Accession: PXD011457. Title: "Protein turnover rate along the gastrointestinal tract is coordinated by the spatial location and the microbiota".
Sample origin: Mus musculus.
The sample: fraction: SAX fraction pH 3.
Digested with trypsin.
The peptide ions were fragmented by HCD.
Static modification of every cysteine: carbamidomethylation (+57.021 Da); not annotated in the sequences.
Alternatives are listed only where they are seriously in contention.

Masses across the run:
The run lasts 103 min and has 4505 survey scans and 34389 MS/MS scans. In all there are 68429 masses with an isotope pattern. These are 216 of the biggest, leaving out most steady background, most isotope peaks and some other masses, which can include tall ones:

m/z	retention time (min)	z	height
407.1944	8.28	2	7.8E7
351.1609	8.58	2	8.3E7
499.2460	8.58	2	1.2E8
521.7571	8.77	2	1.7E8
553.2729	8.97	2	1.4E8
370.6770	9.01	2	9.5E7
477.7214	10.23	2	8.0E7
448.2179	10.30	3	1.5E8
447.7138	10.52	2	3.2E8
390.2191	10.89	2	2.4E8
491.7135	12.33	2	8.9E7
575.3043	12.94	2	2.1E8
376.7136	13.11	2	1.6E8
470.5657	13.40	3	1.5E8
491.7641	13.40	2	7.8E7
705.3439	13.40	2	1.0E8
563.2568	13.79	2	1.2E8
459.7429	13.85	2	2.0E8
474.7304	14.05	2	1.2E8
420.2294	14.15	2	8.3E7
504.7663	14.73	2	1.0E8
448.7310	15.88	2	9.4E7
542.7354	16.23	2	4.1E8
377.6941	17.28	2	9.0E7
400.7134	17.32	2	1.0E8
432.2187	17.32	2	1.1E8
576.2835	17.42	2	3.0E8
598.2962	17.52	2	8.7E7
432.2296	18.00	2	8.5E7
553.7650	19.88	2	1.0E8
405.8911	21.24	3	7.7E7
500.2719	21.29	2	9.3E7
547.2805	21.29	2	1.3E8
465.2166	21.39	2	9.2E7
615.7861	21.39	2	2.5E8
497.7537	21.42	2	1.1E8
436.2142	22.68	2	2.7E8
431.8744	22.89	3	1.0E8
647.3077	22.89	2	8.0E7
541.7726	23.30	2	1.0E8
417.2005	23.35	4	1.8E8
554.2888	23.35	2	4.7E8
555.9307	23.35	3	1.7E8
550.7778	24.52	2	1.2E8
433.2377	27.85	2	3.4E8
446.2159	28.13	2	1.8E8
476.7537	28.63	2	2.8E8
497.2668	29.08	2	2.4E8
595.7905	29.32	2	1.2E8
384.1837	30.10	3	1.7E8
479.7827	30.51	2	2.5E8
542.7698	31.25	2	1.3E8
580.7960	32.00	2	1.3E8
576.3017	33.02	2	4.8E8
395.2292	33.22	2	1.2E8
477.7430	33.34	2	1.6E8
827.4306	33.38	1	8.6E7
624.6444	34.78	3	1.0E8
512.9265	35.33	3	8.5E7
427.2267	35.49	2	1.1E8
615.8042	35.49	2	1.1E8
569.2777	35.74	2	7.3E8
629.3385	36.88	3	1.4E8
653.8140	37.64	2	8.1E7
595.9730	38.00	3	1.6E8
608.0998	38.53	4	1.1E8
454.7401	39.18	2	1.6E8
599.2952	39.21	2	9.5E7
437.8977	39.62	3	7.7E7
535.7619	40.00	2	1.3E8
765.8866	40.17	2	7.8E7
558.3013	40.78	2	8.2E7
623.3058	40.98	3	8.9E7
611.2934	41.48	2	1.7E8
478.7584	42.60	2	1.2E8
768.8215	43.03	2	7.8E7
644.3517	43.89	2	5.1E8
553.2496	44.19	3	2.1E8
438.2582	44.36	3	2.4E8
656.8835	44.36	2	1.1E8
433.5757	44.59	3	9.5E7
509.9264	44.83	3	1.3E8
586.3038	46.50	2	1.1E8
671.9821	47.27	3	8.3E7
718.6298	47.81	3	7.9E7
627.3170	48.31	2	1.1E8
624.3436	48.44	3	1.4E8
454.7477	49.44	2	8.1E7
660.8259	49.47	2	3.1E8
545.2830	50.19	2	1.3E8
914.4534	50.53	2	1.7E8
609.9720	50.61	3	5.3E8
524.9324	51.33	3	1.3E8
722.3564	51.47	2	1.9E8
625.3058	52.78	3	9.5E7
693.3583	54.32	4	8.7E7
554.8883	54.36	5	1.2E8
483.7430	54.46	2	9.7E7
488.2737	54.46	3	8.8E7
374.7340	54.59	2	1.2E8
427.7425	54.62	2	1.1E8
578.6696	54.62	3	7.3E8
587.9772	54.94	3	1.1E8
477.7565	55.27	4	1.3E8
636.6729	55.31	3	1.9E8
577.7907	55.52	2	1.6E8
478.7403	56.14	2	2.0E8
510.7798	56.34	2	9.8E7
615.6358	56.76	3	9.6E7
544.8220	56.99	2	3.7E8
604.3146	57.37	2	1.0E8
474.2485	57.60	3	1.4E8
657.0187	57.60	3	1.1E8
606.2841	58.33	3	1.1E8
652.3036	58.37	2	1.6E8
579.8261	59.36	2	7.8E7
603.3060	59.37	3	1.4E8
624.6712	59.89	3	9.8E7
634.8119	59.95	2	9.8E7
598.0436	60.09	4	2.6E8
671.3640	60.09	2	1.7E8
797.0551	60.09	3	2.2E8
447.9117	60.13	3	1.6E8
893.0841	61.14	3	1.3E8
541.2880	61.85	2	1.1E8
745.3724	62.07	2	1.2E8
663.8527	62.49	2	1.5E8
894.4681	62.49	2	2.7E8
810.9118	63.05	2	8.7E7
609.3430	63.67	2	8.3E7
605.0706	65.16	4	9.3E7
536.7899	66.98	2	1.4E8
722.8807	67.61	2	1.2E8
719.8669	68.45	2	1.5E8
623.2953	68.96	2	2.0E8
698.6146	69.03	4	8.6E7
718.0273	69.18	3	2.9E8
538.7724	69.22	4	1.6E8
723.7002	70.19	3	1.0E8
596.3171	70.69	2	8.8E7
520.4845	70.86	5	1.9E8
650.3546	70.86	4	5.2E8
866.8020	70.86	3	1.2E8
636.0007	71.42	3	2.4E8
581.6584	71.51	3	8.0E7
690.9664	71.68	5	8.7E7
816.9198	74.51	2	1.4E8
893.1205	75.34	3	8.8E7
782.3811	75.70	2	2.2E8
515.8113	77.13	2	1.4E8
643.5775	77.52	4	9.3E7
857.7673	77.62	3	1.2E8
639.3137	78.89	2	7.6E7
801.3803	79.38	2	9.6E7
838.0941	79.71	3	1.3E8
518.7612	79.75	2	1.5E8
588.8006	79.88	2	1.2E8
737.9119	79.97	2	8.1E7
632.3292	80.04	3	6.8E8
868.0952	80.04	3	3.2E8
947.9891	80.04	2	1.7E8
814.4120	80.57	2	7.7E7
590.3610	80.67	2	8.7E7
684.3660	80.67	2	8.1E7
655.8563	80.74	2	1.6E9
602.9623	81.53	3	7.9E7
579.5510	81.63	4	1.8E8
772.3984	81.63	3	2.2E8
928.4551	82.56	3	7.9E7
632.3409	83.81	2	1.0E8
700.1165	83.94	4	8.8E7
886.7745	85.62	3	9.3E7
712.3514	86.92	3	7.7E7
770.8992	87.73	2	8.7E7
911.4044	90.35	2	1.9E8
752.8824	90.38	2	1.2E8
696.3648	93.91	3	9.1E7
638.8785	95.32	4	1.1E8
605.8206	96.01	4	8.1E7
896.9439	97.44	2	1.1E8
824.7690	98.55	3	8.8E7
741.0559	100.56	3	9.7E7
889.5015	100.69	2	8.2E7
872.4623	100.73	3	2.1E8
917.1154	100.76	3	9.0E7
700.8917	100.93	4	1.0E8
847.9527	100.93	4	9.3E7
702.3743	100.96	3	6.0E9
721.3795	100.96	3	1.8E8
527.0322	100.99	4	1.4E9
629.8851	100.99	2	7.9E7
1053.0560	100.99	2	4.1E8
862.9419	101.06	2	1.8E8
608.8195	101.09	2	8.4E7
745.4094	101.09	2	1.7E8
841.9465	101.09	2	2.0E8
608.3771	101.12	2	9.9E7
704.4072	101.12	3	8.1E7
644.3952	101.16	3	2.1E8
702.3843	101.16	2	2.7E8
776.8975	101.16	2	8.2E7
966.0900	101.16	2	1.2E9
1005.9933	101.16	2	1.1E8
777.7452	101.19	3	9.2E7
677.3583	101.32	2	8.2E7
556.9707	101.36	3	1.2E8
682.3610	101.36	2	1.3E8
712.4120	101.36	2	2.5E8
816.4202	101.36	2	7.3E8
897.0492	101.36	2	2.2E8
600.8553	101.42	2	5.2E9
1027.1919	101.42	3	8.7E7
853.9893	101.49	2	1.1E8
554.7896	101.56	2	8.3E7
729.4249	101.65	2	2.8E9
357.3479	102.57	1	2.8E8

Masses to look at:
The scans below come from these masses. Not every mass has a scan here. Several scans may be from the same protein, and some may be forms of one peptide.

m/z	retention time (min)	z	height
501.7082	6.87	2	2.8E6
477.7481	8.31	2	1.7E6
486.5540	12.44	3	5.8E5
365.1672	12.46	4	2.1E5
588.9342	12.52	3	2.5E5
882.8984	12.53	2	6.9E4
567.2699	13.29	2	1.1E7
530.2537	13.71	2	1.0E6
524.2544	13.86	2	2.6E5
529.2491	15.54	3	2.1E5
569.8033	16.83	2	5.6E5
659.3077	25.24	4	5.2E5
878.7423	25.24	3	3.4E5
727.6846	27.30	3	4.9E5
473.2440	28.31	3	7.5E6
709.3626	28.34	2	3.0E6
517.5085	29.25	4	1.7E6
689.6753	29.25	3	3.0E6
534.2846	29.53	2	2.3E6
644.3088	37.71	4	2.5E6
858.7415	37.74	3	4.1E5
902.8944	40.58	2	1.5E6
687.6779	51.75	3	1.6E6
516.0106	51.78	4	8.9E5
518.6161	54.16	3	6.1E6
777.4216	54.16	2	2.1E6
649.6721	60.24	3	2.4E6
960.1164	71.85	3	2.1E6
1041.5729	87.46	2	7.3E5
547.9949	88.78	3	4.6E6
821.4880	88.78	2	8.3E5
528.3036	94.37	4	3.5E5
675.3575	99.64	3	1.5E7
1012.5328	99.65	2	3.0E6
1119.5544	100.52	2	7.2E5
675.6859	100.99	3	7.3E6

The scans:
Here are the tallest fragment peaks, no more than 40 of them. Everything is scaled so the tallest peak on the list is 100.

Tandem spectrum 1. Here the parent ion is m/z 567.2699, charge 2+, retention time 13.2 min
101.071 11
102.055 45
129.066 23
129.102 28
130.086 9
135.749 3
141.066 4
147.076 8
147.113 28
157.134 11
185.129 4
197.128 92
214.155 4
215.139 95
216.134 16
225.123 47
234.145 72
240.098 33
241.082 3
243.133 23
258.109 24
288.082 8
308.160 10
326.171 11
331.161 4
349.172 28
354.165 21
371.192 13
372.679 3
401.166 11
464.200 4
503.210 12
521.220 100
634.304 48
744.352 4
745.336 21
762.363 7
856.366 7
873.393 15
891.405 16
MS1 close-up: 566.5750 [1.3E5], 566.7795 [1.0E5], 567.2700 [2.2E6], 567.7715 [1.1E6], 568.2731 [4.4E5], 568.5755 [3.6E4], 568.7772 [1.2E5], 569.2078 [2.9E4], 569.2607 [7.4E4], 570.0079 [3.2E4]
What it could be:
  ELEQIGDDSK, probability 99%
Identified fragments: {"101.071": "imm(Q)", "102.055": "a(1)", "129.102": "y(1)-H2O", "130.086": "y(1)-NH3", "147.113": "y(1)", "215.139": "a(2)", "216.134": "y(2)-H2O", "225.123": "b(2)-H2O", "234.145": "y(2)", "240.098": "EQ-H2O internal", "243.133": "b(2)", "258.109": "EQ internal", "288.082": "GDD internal", "331.161": "y(3)-H2O", "349.172": "y(3)", "354.165": "b(3)-H2O", "371.192": "LEQ internal", "372.679": "y(7)-H2O++", "401.166": "IGDD internal", "464.200": "y(4)", "503.210": "y(5)-H2O", "521.220": "y(5)", "634.304": "y(6)", "744.352": "y(7)-H2O", "745.336": "y(7)-NH3", "762.363": "y(7)", "873.393": "y(8)-H2O", "891.405": "y(8)"}

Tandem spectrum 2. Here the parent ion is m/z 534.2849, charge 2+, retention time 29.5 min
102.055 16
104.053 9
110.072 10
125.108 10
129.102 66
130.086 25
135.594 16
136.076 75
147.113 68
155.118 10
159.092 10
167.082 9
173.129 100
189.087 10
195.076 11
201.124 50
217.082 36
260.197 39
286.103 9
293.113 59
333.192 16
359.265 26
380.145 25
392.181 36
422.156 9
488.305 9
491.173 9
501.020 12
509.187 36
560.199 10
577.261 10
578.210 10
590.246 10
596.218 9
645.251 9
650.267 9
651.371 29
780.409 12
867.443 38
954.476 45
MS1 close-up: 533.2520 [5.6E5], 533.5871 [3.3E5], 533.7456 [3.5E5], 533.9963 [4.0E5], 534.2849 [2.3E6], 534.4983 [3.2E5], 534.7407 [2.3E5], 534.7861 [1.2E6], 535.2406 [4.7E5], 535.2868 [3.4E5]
What it could be:
  LSSEYEVIK, probability 99%
Identified fragments: {"102.055": "imm(E)", "129.102": "y(1)-H2O", "130.086": "y(1)-NH3", "136.076": "imm(Y)", "147.113": "y(1)", "173.129": "a(2)", "189.087": "SE-CO internal", "201.124": "b(2)", "217.082": "SE internal", "260.197": "y(2)", "293.113": "EY internal", "359.265": "y(3)", "380.145": "SEY internal", "392.181": "YEV internal", "422.156": "EYE internal", "488.305": "y(4)", "509.187": "SEYE internal", "651.371": "y(5)", "780.409": "y(6)", "867.443": "y(7)", "954.476": "y(8)"}

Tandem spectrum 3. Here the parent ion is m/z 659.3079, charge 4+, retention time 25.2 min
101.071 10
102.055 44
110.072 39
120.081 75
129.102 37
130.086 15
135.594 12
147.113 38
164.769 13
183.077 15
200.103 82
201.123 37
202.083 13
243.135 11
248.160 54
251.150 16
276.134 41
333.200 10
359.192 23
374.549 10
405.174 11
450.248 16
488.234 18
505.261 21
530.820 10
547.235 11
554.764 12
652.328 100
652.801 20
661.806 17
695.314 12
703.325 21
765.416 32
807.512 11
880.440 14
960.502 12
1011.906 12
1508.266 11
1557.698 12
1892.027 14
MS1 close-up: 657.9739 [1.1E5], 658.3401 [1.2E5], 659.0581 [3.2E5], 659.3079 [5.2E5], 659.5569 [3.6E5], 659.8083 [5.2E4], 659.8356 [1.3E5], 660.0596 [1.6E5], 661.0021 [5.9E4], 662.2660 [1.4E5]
What it could be:
  AQLHEERQDSQTENSDIFQETK with an M+1 precursor, probability 90%
Identified fragments: {"101.071": "imm(Q)", "102.055": "imm(E)", "110.072": "imm(H)", "120.081": "imm(F)", "129.102": "y(1)-H2O", "130.086": "y(1)-NH3", "147.113": "y(1)", "183.077": "b(2)-NH3", "200.103": "b(2)", "202.083": "NS internal", "248.160": "y(2)", "251.150": "LH internal", "276.134": "FQ internal", "359.192": "y(3)-H2O", "405.174": "FQE internal", "450.248": "b(4)", "488.234": "y(4)-NH3", "505.261": "y(4)", "652.328": "y(5)", "652.801": "b(11)-H2O++", "661.806": "b(11)++", "703.325": "b(12)-H2O++", "765.416": "y(6)", "880.440": "y(7)"}

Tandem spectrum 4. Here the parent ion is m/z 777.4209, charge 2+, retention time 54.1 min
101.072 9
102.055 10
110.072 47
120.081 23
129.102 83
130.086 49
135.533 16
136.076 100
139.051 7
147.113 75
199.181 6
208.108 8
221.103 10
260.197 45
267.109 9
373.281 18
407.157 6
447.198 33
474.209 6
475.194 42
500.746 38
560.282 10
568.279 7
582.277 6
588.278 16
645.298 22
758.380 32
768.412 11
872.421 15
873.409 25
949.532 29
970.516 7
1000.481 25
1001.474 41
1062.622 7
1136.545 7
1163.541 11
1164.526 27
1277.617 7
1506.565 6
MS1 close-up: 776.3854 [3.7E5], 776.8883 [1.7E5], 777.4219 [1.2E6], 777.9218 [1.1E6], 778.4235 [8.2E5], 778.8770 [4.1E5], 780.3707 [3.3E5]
What it could be:
  QPEHLGLDQYIIK, probability 90%
Identified fragments: {"101.072": "a(1)", "102.055": "imm(E)", "110.072": "imm(H)", "129.102": "y(1)-H2O", "130.086": "y(1)-NH3", "136.076": "imm(Y)", "147.113": "y(1)", "208.108": "b(2)-H2O", "260.197": "y(2)", "267.109": "EH internal", "373.281": "y(3)", "407.157": "DQY internal", "474.209": "b(4)-H2O", "475.194": "b(4)-NH3", "500.746": "b(9)-H2O++", "582.277": "b(10)-H2O++", "588.278": "b(5)-NH3", "645.298": "b(6)-NH3", "758.380": "b(7)-NH3", "768.412": "p-H2O++", "872.421": "b(8)-H2O", "873.409": "b(8)-NH3", "949.532": "y(8)", "1000.481": "b(9)-H2O", "1001.474": "b(9)-NH3", "1062.622": "y(9)", "1163.541": "b(10)-H2O", "1164.526": "b(10)-NH3", "1277.617": "b(11)-NH3"}

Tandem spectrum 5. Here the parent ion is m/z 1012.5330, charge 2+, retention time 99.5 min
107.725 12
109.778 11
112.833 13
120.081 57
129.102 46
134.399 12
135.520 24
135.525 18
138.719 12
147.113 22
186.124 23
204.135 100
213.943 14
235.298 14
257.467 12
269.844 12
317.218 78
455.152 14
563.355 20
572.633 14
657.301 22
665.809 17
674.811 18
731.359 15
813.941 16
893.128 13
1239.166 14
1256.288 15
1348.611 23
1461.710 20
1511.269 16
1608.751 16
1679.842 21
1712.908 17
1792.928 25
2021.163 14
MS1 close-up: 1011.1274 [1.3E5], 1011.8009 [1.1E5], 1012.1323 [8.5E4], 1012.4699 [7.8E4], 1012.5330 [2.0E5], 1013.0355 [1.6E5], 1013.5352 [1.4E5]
What it could be:
  DANGNSFATRLSNIFVIGK, probability 90%
Identified fragments: {"120.081": "imm(F)", "129.102": "y(1)-H2O", "147.113": "y(1)", "186.124": "y(2)-H2O", "204.135": "y(2)", "317.218": "y(3)", "455.152": "b(5)-NH3", "563.355": "y(5)", "665.809": "b(13)-H2O++", "674.811": "b(13)++", "731.359": "b(14)++", "1348.611": "b(13)", "1461.710": "b(14)"}

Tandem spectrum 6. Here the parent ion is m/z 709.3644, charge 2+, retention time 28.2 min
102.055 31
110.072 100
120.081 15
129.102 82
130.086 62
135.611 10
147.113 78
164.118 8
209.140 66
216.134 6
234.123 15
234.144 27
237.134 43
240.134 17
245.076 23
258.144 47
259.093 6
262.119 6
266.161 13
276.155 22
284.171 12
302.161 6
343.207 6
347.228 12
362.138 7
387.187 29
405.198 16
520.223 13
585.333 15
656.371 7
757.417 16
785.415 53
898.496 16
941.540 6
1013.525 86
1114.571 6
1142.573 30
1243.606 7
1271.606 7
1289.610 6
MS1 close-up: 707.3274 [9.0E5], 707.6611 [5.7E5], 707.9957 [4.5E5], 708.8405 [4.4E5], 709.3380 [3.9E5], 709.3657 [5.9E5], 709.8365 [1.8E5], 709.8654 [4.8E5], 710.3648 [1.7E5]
What it could be:
  VSRLEAELDEEK, probability 99%
Identified fragments: {"102.055": "imm(E)", "129.102": "y(1)-H2O", "130.086": "y(1)-NH3", "147.113": "y(1)", "245.076": "DE internal", "258.144": "y(2)-H2O", "259.093": "EE internal", "276.155": "y(2)", "343.207": "b(3)", "387.187": "y(3)-H2O", "405.198": "y(3)", "520.223": "y(4)", "585.333": "b(5)", "656.371": "b(6)", "757.417": "a(7)", "785.415": "b(7)", "898.496": "b(8)", "1013.525": "b(9)", "1114.571": "a(10)", "1142.573": "b(10)", "1243.606": "a(11)", "1271.606": "b(11)"}

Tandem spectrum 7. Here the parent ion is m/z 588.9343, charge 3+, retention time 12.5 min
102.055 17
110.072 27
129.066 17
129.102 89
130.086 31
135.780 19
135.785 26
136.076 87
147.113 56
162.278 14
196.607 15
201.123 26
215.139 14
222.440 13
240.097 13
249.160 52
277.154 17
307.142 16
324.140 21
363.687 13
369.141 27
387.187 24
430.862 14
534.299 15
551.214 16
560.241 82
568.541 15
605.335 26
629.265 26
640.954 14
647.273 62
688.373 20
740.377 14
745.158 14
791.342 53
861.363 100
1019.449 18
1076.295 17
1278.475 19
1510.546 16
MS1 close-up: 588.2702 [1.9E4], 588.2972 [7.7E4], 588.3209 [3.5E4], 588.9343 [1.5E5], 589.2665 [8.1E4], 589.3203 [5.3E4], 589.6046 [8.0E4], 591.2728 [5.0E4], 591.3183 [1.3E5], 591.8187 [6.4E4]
What it could be:
  NRSSDSVDIEEQEEK, probability 90%
Identified fragments: {"102.055": "imm(E)", "129.102": "y(1)-H2O", "130.086": "y(1)-NH3", "147.113": "y(1)", "324.140": "b(6)++", "387.187": "y(3)-H2O", "560.241": "b(5)", "629.265": "b(6)-H2O", "647.273": "b(6)", "791.342": "y(6)", "861.363": "b(8)", "1019.449": "y(8)"}

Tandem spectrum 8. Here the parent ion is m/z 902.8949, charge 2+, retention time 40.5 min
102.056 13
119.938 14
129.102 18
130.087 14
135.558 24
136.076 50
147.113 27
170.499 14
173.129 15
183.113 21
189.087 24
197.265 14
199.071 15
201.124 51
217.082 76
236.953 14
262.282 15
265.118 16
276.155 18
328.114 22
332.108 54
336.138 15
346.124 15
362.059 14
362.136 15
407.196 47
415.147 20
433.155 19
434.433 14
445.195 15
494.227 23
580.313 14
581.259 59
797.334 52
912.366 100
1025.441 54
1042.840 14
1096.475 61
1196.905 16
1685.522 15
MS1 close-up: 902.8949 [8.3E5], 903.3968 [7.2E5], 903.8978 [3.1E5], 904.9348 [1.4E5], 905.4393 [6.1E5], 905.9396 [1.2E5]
What it could be:
  ISEDTYALDSESSMEK, probability 99%
Identified fragments: {"102.056": "imm(E)", "129.102": "y(1)-H2O", "130.087": "y(1)-NH3", "136.076": "imm(Y)", "147.113": "y(1)", "173.129": "a(2)", "183.113": "b(2)-H2O", "189.087": "SE-CO internal", "199.071": "SE-H2O internal", "201.124": "b(2)", "217.082": "SE internal", "265.118": "TY internal", "276.155": "y(2)", "328.114": "EDT-H2O internal", "332.108": "SED internal", "346.124": "EDT internal", "407.196": "y(3)", "433.155": "SEDT internal", "445.195": "b(4)", "494.227": "y(4)", "581.259": "y(5)", "797.334": "y(7)", "912.366": "y(8)", "1025.441": "y(9)", "1096.475": "y(10)"}

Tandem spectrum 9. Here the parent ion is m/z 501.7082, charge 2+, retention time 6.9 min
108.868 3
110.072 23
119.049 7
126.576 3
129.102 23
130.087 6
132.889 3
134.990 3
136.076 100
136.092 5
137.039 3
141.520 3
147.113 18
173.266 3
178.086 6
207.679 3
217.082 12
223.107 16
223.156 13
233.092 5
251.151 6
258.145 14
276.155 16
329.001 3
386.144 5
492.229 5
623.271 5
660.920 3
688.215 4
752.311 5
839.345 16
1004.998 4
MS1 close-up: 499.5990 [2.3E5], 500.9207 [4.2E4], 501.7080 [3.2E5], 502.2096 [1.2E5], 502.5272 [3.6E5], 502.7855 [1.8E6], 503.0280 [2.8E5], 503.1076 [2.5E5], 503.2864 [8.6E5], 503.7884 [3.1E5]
What it could be:
  YSEMSEEK, probability 99%
Identified fragments: {"129.102": "y(1)-H2O", "130.087": "y(1)-NH3", "136.076": "imm(Y)", "147.113": "y(1)", "217.082": "SE internal", "223.107": "a(2)", "233.092": "b(2)-H2O", "258.145": "y(2)-H2O", "276.155": "y(2)", "492.229": "y(4)", "623.271": "y(5)", "752.311": "y(6)", "839.345": "y(7)"}

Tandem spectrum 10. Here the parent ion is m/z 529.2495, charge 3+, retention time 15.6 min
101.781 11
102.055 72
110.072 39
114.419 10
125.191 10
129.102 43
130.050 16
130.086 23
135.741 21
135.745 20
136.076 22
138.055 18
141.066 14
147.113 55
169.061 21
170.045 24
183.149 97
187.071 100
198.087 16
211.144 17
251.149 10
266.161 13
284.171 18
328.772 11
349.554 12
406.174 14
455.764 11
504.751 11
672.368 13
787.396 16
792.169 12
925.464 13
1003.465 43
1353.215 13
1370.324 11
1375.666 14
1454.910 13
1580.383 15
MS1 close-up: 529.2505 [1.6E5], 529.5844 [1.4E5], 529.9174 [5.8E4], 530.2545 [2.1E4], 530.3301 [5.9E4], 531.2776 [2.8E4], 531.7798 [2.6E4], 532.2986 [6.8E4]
What it could be:
  EGGEPITDDSTSLHK, probability 90%
Identified fragments: {"102.055": "a(1)", "110.072": "imm(H)", "129.102": "y(1)-H2O", "130.086": "y(1)-NH3", "147.113": "y(1)", "169.061": "b(2)-H2O", "183.149": "PI-CO internal", "187.071": "b(2)", "211.144": "PI internal", "251.149": "LH internal", "266.161": "y(2)-H2O", "284.171": "y(2)", "672.368": "y(6)", "787.396": "y(7)", "1003.465": "y(9)"}

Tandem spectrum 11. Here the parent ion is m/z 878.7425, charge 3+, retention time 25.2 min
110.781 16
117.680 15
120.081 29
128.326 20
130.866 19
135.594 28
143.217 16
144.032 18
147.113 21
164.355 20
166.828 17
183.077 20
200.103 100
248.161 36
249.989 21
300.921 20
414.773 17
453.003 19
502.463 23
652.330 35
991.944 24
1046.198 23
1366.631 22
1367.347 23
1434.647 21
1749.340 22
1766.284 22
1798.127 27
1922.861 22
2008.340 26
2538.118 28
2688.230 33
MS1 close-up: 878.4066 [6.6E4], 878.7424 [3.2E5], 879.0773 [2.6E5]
What it could be:
  AQLHEERQDSQTENSDIFQETK with an M+1 precursor, probability 60%
Identified fragments: {"120.081": "imm(F)", "147.113": "y(1)", "183.077": "b(2)-NH3", "200.103": "b(2)", "248.161": "y(2)", "652.330": "y(5)"}

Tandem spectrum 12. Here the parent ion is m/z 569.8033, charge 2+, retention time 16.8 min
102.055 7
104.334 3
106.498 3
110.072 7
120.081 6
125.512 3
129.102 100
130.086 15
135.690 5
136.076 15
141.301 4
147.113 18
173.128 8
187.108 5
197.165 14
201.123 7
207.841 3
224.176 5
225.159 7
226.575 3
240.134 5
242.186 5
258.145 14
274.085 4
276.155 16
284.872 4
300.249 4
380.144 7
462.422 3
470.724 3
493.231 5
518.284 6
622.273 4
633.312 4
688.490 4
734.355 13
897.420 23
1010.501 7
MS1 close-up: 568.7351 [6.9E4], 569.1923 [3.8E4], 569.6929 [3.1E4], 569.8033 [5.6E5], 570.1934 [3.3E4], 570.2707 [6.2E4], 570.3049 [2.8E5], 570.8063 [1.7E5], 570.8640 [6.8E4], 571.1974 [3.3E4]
What it could be:
  KLYTDLEEK, probability 99%
Identified fragments: {"102.055": "imm(E)", "129.102": "y(1)-H2O", "130.086": "y(1)-NH3", "136.076": "imm(Y)", "147.113": "y(1)", "224.176": "b(2)-H2O", "225.159": "b(2)-NH3", "242.186": "b(2)", "258.145": "y(2)-H2O", "276.155": "y(2)", "380.144": "YTD internal", "493.231": "LYTD internal", "518.284": "y(4)", "633.312": "y(5)", "734.355": "y(6)", "897.420": "y(7)", "1010.501": "y(8)"}

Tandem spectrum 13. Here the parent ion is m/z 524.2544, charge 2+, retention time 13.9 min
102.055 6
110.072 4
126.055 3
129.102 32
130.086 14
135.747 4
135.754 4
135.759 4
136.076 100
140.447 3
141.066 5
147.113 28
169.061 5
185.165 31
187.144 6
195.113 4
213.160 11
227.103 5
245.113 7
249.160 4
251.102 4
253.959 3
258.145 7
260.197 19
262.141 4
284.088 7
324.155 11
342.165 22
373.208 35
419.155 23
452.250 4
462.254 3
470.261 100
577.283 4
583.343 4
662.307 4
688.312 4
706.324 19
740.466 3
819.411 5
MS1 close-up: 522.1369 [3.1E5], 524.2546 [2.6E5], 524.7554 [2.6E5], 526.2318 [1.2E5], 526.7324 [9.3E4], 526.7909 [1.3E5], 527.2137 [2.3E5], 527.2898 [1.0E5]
What it could be:
  EGDYIPPEK, probability 99%
Identified fragments: {"102.055": "a(1)", "129.102": "y(1)-H2O", "130.086": "y(1)-NH3", "136.076": "imm(Y)", "147.113": "y(1)", "169.061": "b(2)-H2O", "195.113": "PP internal", "227.103": "PE internal", "258.145": "y(2)-H2O", "284.088": "b(3)-H2O", "324.155": "PPE internal", "373.208": "y(3)", "452.250": "y(4)-H2O", "470.261": "y(4)", "583.343": "y(5)"}

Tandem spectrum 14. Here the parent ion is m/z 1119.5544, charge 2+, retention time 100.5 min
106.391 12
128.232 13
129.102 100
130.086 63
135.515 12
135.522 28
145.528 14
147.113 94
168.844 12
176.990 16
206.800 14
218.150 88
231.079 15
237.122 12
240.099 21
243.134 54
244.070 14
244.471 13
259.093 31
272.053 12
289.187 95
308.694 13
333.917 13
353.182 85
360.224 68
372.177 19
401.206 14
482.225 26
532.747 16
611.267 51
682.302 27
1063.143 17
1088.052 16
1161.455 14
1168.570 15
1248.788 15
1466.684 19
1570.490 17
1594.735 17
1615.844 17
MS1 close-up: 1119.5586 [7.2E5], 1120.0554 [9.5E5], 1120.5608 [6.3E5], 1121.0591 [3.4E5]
What it could be:
  (pyro)-QQLEEALNAAREEEGNLAAAK, probability 99%
Identified fragments: {"129.102": "y(1)-H2O", "130.086": "y(1)-NH3", "147.113": "y(1)", "218.150": "y(2)", "240.099": "b(2)", "243.134": "LE internal", "259.093": "EE internal", "289.187": "y(3)", "353.182": "b(3)", "360.224": "y(4)", "372.177": "LEE internal", "482.225": "b(4)", "611.267": "b(5)", "682.302": "b(6)", "1594.735": "b(14)"}

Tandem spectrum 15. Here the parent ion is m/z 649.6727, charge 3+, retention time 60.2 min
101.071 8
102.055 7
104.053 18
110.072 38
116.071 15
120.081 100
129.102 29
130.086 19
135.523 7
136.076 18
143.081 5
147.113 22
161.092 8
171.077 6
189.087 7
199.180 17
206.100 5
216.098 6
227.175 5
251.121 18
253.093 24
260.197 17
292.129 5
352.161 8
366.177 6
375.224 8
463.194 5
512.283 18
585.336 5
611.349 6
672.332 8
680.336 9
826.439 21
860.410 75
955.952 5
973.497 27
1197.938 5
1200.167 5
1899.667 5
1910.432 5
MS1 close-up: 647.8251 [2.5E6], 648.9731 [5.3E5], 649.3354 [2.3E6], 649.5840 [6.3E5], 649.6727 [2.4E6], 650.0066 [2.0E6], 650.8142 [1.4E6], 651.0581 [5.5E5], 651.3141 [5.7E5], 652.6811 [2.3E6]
What it could be:
  STATRDLDLFSQVHDLK with an M+1 precursor, probability 99%
Identified fragments: {"101.071": "imm(Q)", "110.072": "imm(H)", "120.081": "imm(F)", "129.102": "y(1)-H2O", "130.086": "y(1)-NH3", "147.113": "y(1)", "161.092": "a(2)", "171.077": "b(2)-H2O", "189.087": "b(2)", "216.098": "SQ internal", "253.093": "HD internal", "260.197": "y(2)", "352.161": "VHD internal", "366.177": "HDL internal", "375.224": "y(3)", "512.283": "y(4)", "611.349": "y(5)", "826.439": "y(7)", "860.410": "b(8)", "973.497": "b(9)"}

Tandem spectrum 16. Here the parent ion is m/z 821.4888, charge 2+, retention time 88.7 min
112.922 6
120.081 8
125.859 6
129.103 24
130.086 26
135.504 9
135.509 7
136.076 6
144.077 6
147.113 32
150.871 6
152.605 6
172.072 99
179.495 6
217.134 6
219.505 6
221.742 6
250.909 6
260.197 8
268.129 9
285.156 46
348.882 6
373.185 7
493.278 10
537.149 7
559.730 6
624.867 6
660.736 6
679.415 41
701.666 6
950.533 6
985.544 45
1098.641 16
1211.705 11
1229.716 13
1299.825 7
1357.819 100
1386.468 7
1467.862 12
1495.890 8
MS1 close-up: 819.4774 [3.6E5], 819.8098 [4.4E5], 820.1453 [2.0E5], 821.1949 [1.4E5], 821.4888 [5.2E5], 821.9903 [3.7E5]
What it could be:
  NGIPFQLRTIELLK, probability 90%
Identified fragments: {"120.081": "imm(F)", "129.103": "y(1)-H2O", "130.086": "y(1)-NH3", "144.077": "a(2)", "147.113": "y(1)", "172.072": "b(2)", "260.197": "y(2)", "268.129": "b(3)-NH3", "285.156": "b(3)", "373.185": "PFQ internal", "679.415": "y(11)++", "1357.819": "y(11)"}

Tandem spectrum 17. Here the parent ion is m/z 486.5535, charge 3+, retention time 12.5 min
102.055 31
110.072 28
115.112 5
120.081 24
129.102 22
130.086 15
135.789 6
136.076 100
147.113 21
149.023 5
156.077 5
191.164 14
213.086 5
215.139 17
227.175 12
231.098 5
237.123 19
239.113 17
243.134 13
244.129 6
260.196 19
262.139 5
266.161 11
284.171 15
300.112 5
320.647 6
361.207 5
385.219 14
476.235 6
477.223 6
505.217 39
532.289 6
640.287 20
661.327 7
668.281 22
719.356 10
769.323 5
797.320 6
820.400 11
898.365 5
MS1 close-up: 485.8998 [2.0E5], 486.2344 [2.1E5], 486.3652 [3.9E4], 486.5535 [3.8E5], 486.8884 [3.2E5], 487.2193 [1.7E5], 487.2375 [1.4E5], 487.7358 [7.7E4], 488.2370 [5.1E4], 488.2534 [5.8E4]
What it could be:
  CRTSYEEFTHK, probability 99%
Identified fragments: {"102.055": "imm(E)", "110.072": "imm(H)", "120.081": "imm(F)", "129.102": "y(1)-H2O", "130.086": "y(1)-NH3", "136.076": "imm(Y)", "147.113": "y(1)", "239.113": "TH internal", "266.161": "y(2)-H2O", "284.171": "y(2)", "300.112": "b(2)-NH3", "385.219": "y(3)", "477.223": "y(7)++", "505.217": "b(4)", "532.289": "y(4)", "640.287": "a(5)", "661.327": "y(5)", "668.281": "b(5)", "769.323": "a(6)", "797.320": "b(6)"}

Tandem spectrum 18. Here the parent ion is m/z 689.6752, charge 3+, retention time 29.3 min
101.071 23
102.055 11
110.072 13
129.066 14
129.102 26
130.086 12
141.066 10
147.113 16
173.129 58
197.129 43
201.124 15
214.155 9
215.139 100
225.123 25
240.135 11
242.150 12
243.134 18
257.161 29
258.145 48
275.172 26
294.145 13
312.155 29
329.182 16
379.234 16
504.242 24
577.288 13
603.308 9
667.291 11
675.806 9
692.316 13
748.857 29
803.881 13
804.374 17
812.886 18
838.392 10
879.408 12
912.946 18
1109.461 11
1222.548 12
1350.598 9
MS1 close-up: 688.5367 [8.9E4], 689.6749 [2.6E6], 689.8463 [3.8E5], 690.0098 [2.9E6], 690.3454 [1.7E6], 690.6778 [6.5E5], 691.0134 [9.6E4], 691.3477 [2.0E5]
What it could be:
  ELSIQIDDERQHVNDQK, probability 99%
Identified fragments: {"101.071": "imm(Q)", "102.055": "a(1)", "110.072": "imm(H)", "129.102": "y(1)-H2O", "130.086": "y(1)-NH3", "147.113": "y(1)", "173.129": "LS-CO internal", "201.124": "LS internal", "214.155": "IQ-CO internal", "215.139": "a(2)", "225.123": "b(2)-H2O", "242.150": "IQ internal", "243.134": "b(2)", "257.161": "y(2)-H2O", "258.145": "y(2)-NH3", "275.172": "y(2)", "312.155": "b(3)-H2O", "329.182": "SIQ internal", "504.242": "y(4)", "577.288": "y(9)++", "603.308": "y(5)", "692.316": "y(11)++", "748.857": "y(12)++", "803.881": "y(13)-H2O++", "804.374": "y(13)-NH3++", "812.886": "y(13)++", "912.946": "y(15)++"}

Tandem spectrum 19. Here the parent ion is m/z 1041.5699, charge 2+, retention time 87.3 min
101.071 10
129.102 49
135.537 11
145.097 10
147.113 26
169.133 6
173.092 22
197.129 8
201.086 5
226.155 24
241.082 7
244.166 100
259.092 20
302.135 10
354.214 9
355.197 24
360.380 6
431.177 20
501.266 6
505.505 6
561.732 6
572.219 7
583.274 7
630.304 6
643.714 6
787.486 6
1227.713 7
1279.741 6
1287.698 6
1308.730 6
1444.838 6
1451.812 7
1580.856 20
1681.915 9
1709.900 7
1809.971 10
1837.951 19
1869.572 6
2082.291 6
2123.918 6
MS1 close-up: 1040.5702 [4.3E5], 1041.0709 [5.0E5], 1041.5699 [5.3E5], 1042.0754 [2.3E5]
What it could be:
  TAEEVAALIRSLPVEEQPK with an M+2 precursor, probability 90%
Identified fragments: {"101.071": "imm(Q)", "129.102": "y(1)-H2O", "145.097": "a(2)", "147.113": "y(1)", "169.133": "PV-CO internal", "173.092": "b(2)", "197.129": "PV internal", "201.086": "AE internal", "226.155": "y(2)-H2O", "241.082": "EE-H2O internal", "244.166": "y(2)", "259.092": "EE internal", "302.135": "b(3)", "354.214": "y(3)-H2O", "355.197": "y(3)-NH3", "431.177": "b(4)", "501.266": "y(4)", "583.274": "b(6)-H2O", "630.304": "y(5)"}

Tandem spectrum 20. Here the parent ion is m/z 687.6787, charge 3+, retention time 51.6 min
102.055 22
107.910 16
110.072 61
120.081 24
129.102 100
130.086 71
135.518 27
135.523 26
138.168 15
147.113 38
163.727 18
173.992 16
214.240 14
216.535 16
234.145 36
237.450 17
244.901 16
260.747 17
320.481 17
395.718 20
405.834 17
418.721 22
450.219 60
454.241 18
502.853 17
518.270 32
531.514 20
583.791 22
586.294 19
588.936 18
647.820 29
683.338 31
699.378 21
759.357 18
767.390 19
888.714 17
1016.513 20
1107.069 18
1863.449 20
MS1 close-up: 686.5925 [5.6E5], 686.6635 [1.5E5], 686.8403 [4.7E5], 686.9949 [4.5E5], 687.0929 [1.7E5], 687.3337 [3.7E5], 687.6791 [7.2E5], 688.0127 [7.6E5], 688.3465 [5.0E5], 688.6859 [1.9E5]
What it could be:
  ESVNRLHAQMQAFVSESK, probability 99%
Identified fragments: {"102.055": "a(1)", "110.072": "imm(H)", "120.081": "imm(F)", "129.102": "y(1)-H2O", "130.086": "y(1)-NH3", "147.113": "y(1)", "234.145": "y(2)", "418.721": "b(7)++", "450.219": "y(4)", "454.241": "b(8)++", "518.270": "b(9)++", "583.791": "b(10)++", "586.294": "b(5)", "647.820": "b(11)++", "683.338": "b(12)++", "699.378": "b(6)", "767.390": "y(7)"}

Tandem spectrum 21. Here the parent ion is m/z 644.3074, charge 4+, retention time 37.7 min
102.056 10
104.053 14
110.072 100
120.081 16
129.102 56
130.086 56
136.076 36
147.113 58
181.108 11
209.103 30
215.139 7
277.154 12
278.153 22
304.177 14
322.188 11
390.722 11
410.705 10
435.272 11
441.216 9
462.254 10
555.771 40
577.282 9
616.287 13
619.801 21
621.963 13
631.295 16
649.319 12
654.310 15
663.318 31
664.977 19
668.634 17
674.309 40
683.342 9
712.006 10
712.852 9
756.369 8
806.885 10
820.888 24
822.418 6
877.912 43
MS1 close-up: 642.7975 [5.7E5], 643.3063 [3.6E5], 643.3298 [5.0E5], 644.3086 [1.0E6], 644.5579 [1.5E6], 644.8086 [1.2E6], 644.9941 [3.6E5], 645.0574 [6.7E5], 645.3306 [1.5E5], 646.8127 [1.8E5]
What it could be:
  RYTMSRSLDGASVSENHEIYMK, probability 99%
Identified fragments: {"102.056": "imm(E)", "104.053": "imm(M)", "110.072": "imm(H)", "129.102": "y(1)-H2O", "130.086": "y(1)-NH3", "136.076": "imm(Y)", "147.113": "y(1)", "277.154": "IY internal", "278.153": "y(2)", "410.705": "y(6)++", "441.216": "y(3)", "555.771": "b(9)++", "616.287": "y(10)-H2O++", "619.801": "b(11)++", "631.295": "b(17)+++", "654.310": "b(12)-H2O++", "663.318": "b(12)++", "674.309": "b(18)+++", "683.342": "y(5)", "712.006": "b(19)+++", "712.852": "b(13)++", "756.369": "b(14)++", "820.888": "b(15)++", "877.912": "b(16)++"}
Looks chimeric with: HALIIYDDLSK (2+), giving b(2) 209.103, b(3) 322.188, b(4) 435.272, y(4) 462.254, y(5) 577.282

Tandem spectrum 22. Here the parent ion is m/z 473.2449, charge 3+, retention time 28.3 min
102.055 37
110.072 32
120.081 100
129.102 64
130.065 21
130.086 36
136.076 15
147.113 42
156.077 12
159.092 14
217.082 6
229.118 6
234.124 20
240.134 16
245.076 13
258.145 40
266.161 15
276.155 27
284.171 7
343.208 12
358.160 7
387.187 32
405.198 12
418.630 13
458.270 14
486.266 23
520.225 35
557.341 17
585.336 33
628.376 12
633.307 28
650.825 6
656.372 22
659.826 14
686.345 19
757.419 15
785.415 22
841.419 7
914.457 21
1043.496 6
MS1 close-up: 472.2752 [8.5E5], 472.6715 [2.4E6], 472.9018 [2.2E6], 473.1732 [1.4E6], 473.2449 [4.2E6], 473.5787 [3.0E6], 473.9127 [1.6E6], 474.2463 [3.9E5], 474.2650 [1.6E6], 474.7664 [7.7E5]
Same neutral mass as scan 6, in a different charge state and at about the same time. Recurring here: that scan's b(3), b(5), b(6), b(7), y(1), y(2), y(3) and y(4).
What it could be:
  VSRLEAELDEEK, probability 99%
Identified fragments: {"102.055": "imm(E)", "129.102": "y(1)-H2O", "130.086": "y(1)-NH3", "147.113": "y(1)", "217.082": "DE-CO internal", "229.118": "LD internal", "245.076": "DE internal", "258.145": "y(2)-H2O", "276.155": "y(2)", "343.208": "b(3)", "358.160": "ELD internal", "387.187": "y(3)-H2O", "405.198": "y(3)", "486.266": "SRLE internal", "520.225": "y(4)", "557.341": "a(5)", "585.336": "b(5)", "628.376": "a(6)", "633.307": "y(5)", "650.825": "y(11)-H2O++", "656.372": "b(6)", "659.826": "y(11)++", "757.419": "a(7)", "785.415": "b(7)"}

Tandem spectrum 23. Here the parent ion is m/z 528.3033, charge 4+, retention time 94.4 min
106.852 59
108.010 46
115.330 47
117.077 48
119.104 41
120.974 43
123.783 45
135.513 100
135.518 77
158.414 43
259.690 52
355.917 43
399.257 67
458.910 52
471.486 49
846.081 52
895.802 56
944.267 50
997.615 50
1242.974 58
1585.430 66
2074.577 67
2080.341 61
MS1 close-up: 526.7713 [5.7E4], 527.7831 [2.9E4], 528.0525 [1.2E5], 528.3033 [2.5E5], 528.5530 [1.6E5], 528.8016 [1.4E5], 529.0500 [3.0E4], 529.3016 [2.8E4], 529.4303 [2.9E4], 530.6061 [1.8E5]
What it could be: no peptide assigned

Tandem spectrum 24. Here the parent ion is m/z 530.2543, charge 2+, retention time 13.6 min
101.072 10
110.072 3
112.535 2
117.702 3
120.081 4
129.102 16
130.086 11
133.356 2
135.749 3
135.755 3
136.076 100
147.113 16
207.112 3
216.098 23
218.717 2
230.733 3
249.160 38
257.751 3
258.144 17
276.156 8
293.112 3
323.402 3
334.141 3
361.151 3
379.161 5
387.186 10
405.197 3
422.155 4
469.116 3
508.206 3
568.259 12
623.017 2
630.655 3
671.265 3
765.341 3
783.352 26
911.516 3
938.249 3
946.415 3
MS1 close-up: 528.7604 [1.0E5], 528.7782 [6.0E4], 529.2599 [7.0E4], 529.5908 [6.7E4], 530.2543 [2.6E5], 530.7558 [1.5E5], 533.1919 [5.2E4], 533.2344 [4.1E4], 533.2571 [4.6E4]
What it could be:
  LYSQYEEK, probability 99%
Identified fragments: {"101.072": "imm(Q)", "129.102": "y(1)-H2O", "130.086": "y(1)-NH3", "136.076": "imm(Y)", "147.113": "y(1)", "216.098": "SQ internal", "249.160": "a(2)", "258.144": "y(2)-H2O", "276.156": "y(2)", "293.112": "YE internal", "361.151": "YSQ-H2O internal", "379.161": "YSQ internal", "387.186": "y(3)-H2O", "405.197": "y(3)", "422.155": "YEE internal", "508.206": "SQYE internal", "568.259": "y(4)", "765.341": "y(6)-H2O", "783.352": "y(6)", "946.415": "y(7)"}

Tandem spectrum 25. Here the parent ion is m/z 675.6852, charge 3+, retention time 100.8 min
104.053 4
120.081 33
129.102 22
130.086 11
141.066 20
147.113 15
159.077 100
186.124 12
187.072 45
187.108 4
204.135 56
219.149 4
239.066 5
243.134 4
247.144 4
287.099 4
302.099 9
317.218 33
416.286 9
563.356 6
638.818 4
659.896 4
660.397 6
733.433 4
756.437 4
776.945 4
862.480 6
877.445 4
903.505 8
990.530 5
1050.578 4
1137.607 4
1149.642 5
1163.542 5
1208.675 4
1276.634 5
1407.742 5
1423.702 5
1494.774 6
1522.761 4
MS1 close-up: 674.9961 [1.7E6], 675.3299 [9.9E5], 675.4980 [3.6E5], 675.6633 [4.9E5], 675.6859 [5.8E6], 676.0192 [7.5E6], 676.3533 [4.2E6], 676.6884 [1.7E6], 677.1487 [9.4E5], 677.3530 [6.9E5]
Against scan 5, this peptide measures about 0.98 Da heavier. Shared peaks include scan 5's y(1), y(2), y(3) and y(5).
What it could be:
  DAN(deam)GNSFATRLSNIFVIGK, probability 99%
Identified fragments: {"120.081": "imm(F)", "129.102": "y(1)-H2O", "130.086": "y(1)-NH3", "147.113": "y(1)", "159.077": "a(2)", "186.124": "y(2)-H2O", "187.072": "b(2)", "187.108": "y(2)-NH3", "204.135": "y(2)", "219.149": "FV-CO internal", "247.144": "FV internal", "287.099": "N(deam)GN internal", "302.099": "b(3)", "317.218": "y(3)", "416.286": "y(4)", "563.356": "y(5)", "659.896": "y(12)++", "660.397": "y(12)++ iso1", "733.433": "y(13)++", "776.945": "y(14)++", "862.480": "y(16)++"}

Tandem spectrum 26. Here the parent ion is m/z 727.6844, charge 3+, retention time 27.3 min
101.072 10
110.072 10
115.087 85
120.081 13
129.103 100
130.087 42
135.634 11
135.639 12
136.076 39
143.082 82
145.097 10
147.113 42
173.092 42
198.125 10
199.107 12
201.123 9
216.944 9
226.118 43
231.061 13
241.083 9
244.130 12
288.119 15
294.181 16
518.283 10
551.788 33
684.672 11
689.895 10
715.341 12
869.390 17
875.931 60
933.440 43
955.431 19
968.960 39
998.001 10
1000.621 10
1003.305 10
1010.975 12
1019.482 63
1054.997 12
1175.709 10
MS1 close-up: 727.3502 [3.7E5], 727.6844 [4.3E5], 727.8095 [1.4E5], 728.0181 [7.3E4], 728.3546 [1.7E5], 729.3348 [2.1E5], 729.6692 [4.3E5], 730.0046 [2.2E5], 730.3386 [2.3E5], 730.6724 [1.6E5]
What it could be:
  AATADLEQYDRTRHEEFK with an M+1 precursor, probability 90%
Identified fragments: {"101.072": "imm(Q)", "110.072": "imm(H)", "115.087": "a(2)", "120.081": "imm(F)", "129.103": "y(1)-H2O", "130.087": "y(1)-NH3", "136.076": "imm(Y)", "143.082": "b(2)", "145.097": "AT-CO internal", "147.113": "y(1)", "173.092": "AT internal", "226.118": "b(3)-H2O", "244.130": "b(3)", "288.119": "TAD internal", "294.181": "y(2)", "551.788": "y(8)++", "875.931": "y(13)++", "933.440": "y(14)++", "968.960": "y(15)++", "1010.975": "y(16)-NH3++", "1019.482": "y(16)++", "1054.997": "y(17)++"}

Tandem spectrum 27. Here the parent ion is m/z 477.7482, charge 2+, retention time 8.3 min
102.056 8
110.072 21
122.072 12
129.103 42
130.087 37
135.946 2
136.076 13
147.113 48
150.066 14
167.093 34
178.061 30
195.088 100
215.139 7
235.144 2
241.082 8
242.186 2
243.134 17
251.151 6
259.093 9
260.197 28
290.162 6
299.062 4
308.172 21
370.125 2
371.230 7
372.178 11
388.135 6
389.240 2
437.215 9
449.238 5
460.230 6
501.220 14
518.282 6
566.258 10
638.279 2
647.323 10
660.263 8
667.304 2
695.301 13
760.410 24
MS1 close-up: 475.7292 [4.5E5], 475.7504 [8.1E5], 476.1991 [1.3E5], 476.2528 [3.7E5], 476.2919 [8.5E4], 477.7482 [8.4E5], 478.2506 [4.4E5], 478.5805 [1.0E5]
What it could be:
  GHLEEEIK, probability 99%
Identified fragments: {"102.056": "imm(E)", "110.072": "imm(H)", "129.103": "y(1)-H2O", "130.087": "y(1)-NH3", "147.113": "y(1)", "167.093": "a(2)", "195.088": "b(2)", "215.139": "LE-CO internal", "241.082": "EE-H2O internal", "242.186": "y(2)-H2O", "243.134": "LE internal", "251.151": "HL internal", "259.093": "EE internal", "260.197": "y(2)", "290.162": "b(3)-H2O", "308.172": "b(3)", "370.125": "EEE-H2O internal", "371.230": "y(3)-H2O", "372.178": "LEE internal", "388.135": "EEE internal", "389.240": "y(3)", "437.215": "b(4)", "449.238": "y(7)++", "501.220": "LEEE internal", "518.282": "y(4)", "566.258": "b(5)", "647.323": "y(5)", "667.304": "a(6)", "695.301": "b(6)", "760.410": "y(6)"}

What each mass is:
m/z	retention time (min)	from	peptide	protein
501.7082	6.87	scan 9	YSEMSEEK	U2surp
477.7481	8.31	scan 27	GHLEEEIK	Trip11
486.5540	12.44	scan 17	CRTSYEEFTHK	Prpf8
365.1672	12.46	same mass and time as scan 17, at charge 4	CRTSYEEFTHK	Prpf8
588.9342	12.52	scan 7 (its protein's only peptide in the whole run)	NRSSDSVDIEEQEEK	Rif1 (rests on one peptide)
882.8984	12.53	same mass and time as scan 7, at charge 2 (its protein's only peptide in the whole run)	NRSSDSVDIEEQEEK	Rif1 (rests on one peptide)
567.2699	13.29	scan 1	ELEQIGDDSK	Cgn
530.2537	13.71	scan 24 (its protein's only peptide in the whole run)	LYSQYEEK	Myzap (rests on one peptide)
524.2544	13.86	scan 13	EGDYIPPEK	Pes1
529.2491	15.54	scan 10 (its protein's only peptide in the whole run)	EGGEPITDDSTSLHK	Fyco1 (rests on one peptide)
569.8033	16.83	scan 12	KLYTDLEEK	Trip11
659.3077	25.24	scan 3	AQLHEERQDSQTENSDIFQETK with an M+1 precursor	Trip11
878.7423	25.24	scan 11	AQLHEERQDSQTENSDIFQETK with an M+1 precursor (uncertain)	Trip11, if the peptide is right
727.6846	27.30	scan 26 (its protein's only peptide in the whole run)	AATADLEQYDRTRHEEFK with an M+1 precursor	Nucb2 (rests on one peptide)
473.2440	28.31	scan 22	VSRLEAELDEEK	Cgn
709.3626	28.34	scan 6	VSRLEAELDEEK	Cgn
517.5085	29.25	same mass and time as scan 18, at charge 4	ELSIQIDDERQHVNDQK	Cgn
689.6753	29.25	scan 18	ELSIQIDDERQHVNDQK	Cgn
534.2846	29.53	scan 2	LSSEYEVIK	Trip11
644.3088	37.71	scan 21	RYTMSRSLDGASVSENHEIYMK	Epb41l3
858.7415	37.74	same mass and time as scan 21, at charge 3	RYTMSRSLDGASVSENHEIYMK	Epb41l3
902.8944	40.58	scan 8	ISEDTYALDSESSMEK	Pes1
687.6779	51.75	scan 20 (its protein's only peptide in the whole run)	ESVNRLHAQMQAFVSESK	Baiap2l2 (rests on one peptide)
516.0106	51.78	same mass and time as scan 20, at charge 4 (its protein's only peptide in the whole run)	ESVNRLHAQMQAFVSESK	Baiap2l2 (rests on one peptide)
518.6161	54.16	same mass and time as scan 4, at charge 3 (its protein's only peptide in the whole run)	QPEHLGLDQYIIK	Micu1 (rests on one peptide)
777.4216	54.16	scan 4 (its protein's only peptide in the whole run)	QPEHLGLDQYIIK	Micu1 (rests on one peptide)
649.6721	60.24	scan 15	STATRDLDLFSQVHDLK with an M+1 precursor	Trip11
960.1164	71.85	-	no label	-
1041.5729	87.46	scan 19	TAEEVAALIRSLPVEEQPK with an M+2 precursor	Prpf8
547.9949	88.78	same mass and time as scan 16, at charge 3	NGIPFQLRTIELLK	Gstt3
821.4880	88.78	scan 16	NGIPFQLRTIELLK	Gstt3
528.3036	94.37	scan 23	no label	-
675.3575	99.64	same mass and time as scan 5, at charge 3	DANGNSFATRLSNIFVIGK	Rps4x
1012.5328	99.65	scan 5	DANGNSFATRLSNIFVIGK	Rps4x
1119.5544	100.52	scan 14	(pyro)-QQLEEALNAAREEEGNLAAAK	a variant or close relative of Cgn
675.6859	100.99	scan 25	DAN(deam)GNSFATRLSNIFVIGK	Rps4x

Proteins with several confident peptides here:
- Scans 1, 6, 14, 18 and 22: 4 peptides of Cingulin (Cgn, P59242) or of its close relatives.
- Scans 2, 3, 12, 15 and 27: 5 peptides of Thyroid hormone receptor interactor 11 (Trip11, E9Q512). These scans cover residues 73-81, 448-473, 903-910 and 974-995 of its 1976 residues. Scan 11 may belong here too.
- Scans 8 and 13: 2 peptides of Pescadillo homolog (Pes1, Q9EQ61). These scans cover residues 260-275 and 430-438 of its 584 residues.
- Scans 17 and 19: 2 peptides of Pre-mRNA-processing-splicing factor 8 (Prpf8, Q99PV0). These scans cover residues 1200-1210 and 1841-1859 of its 2335 residues.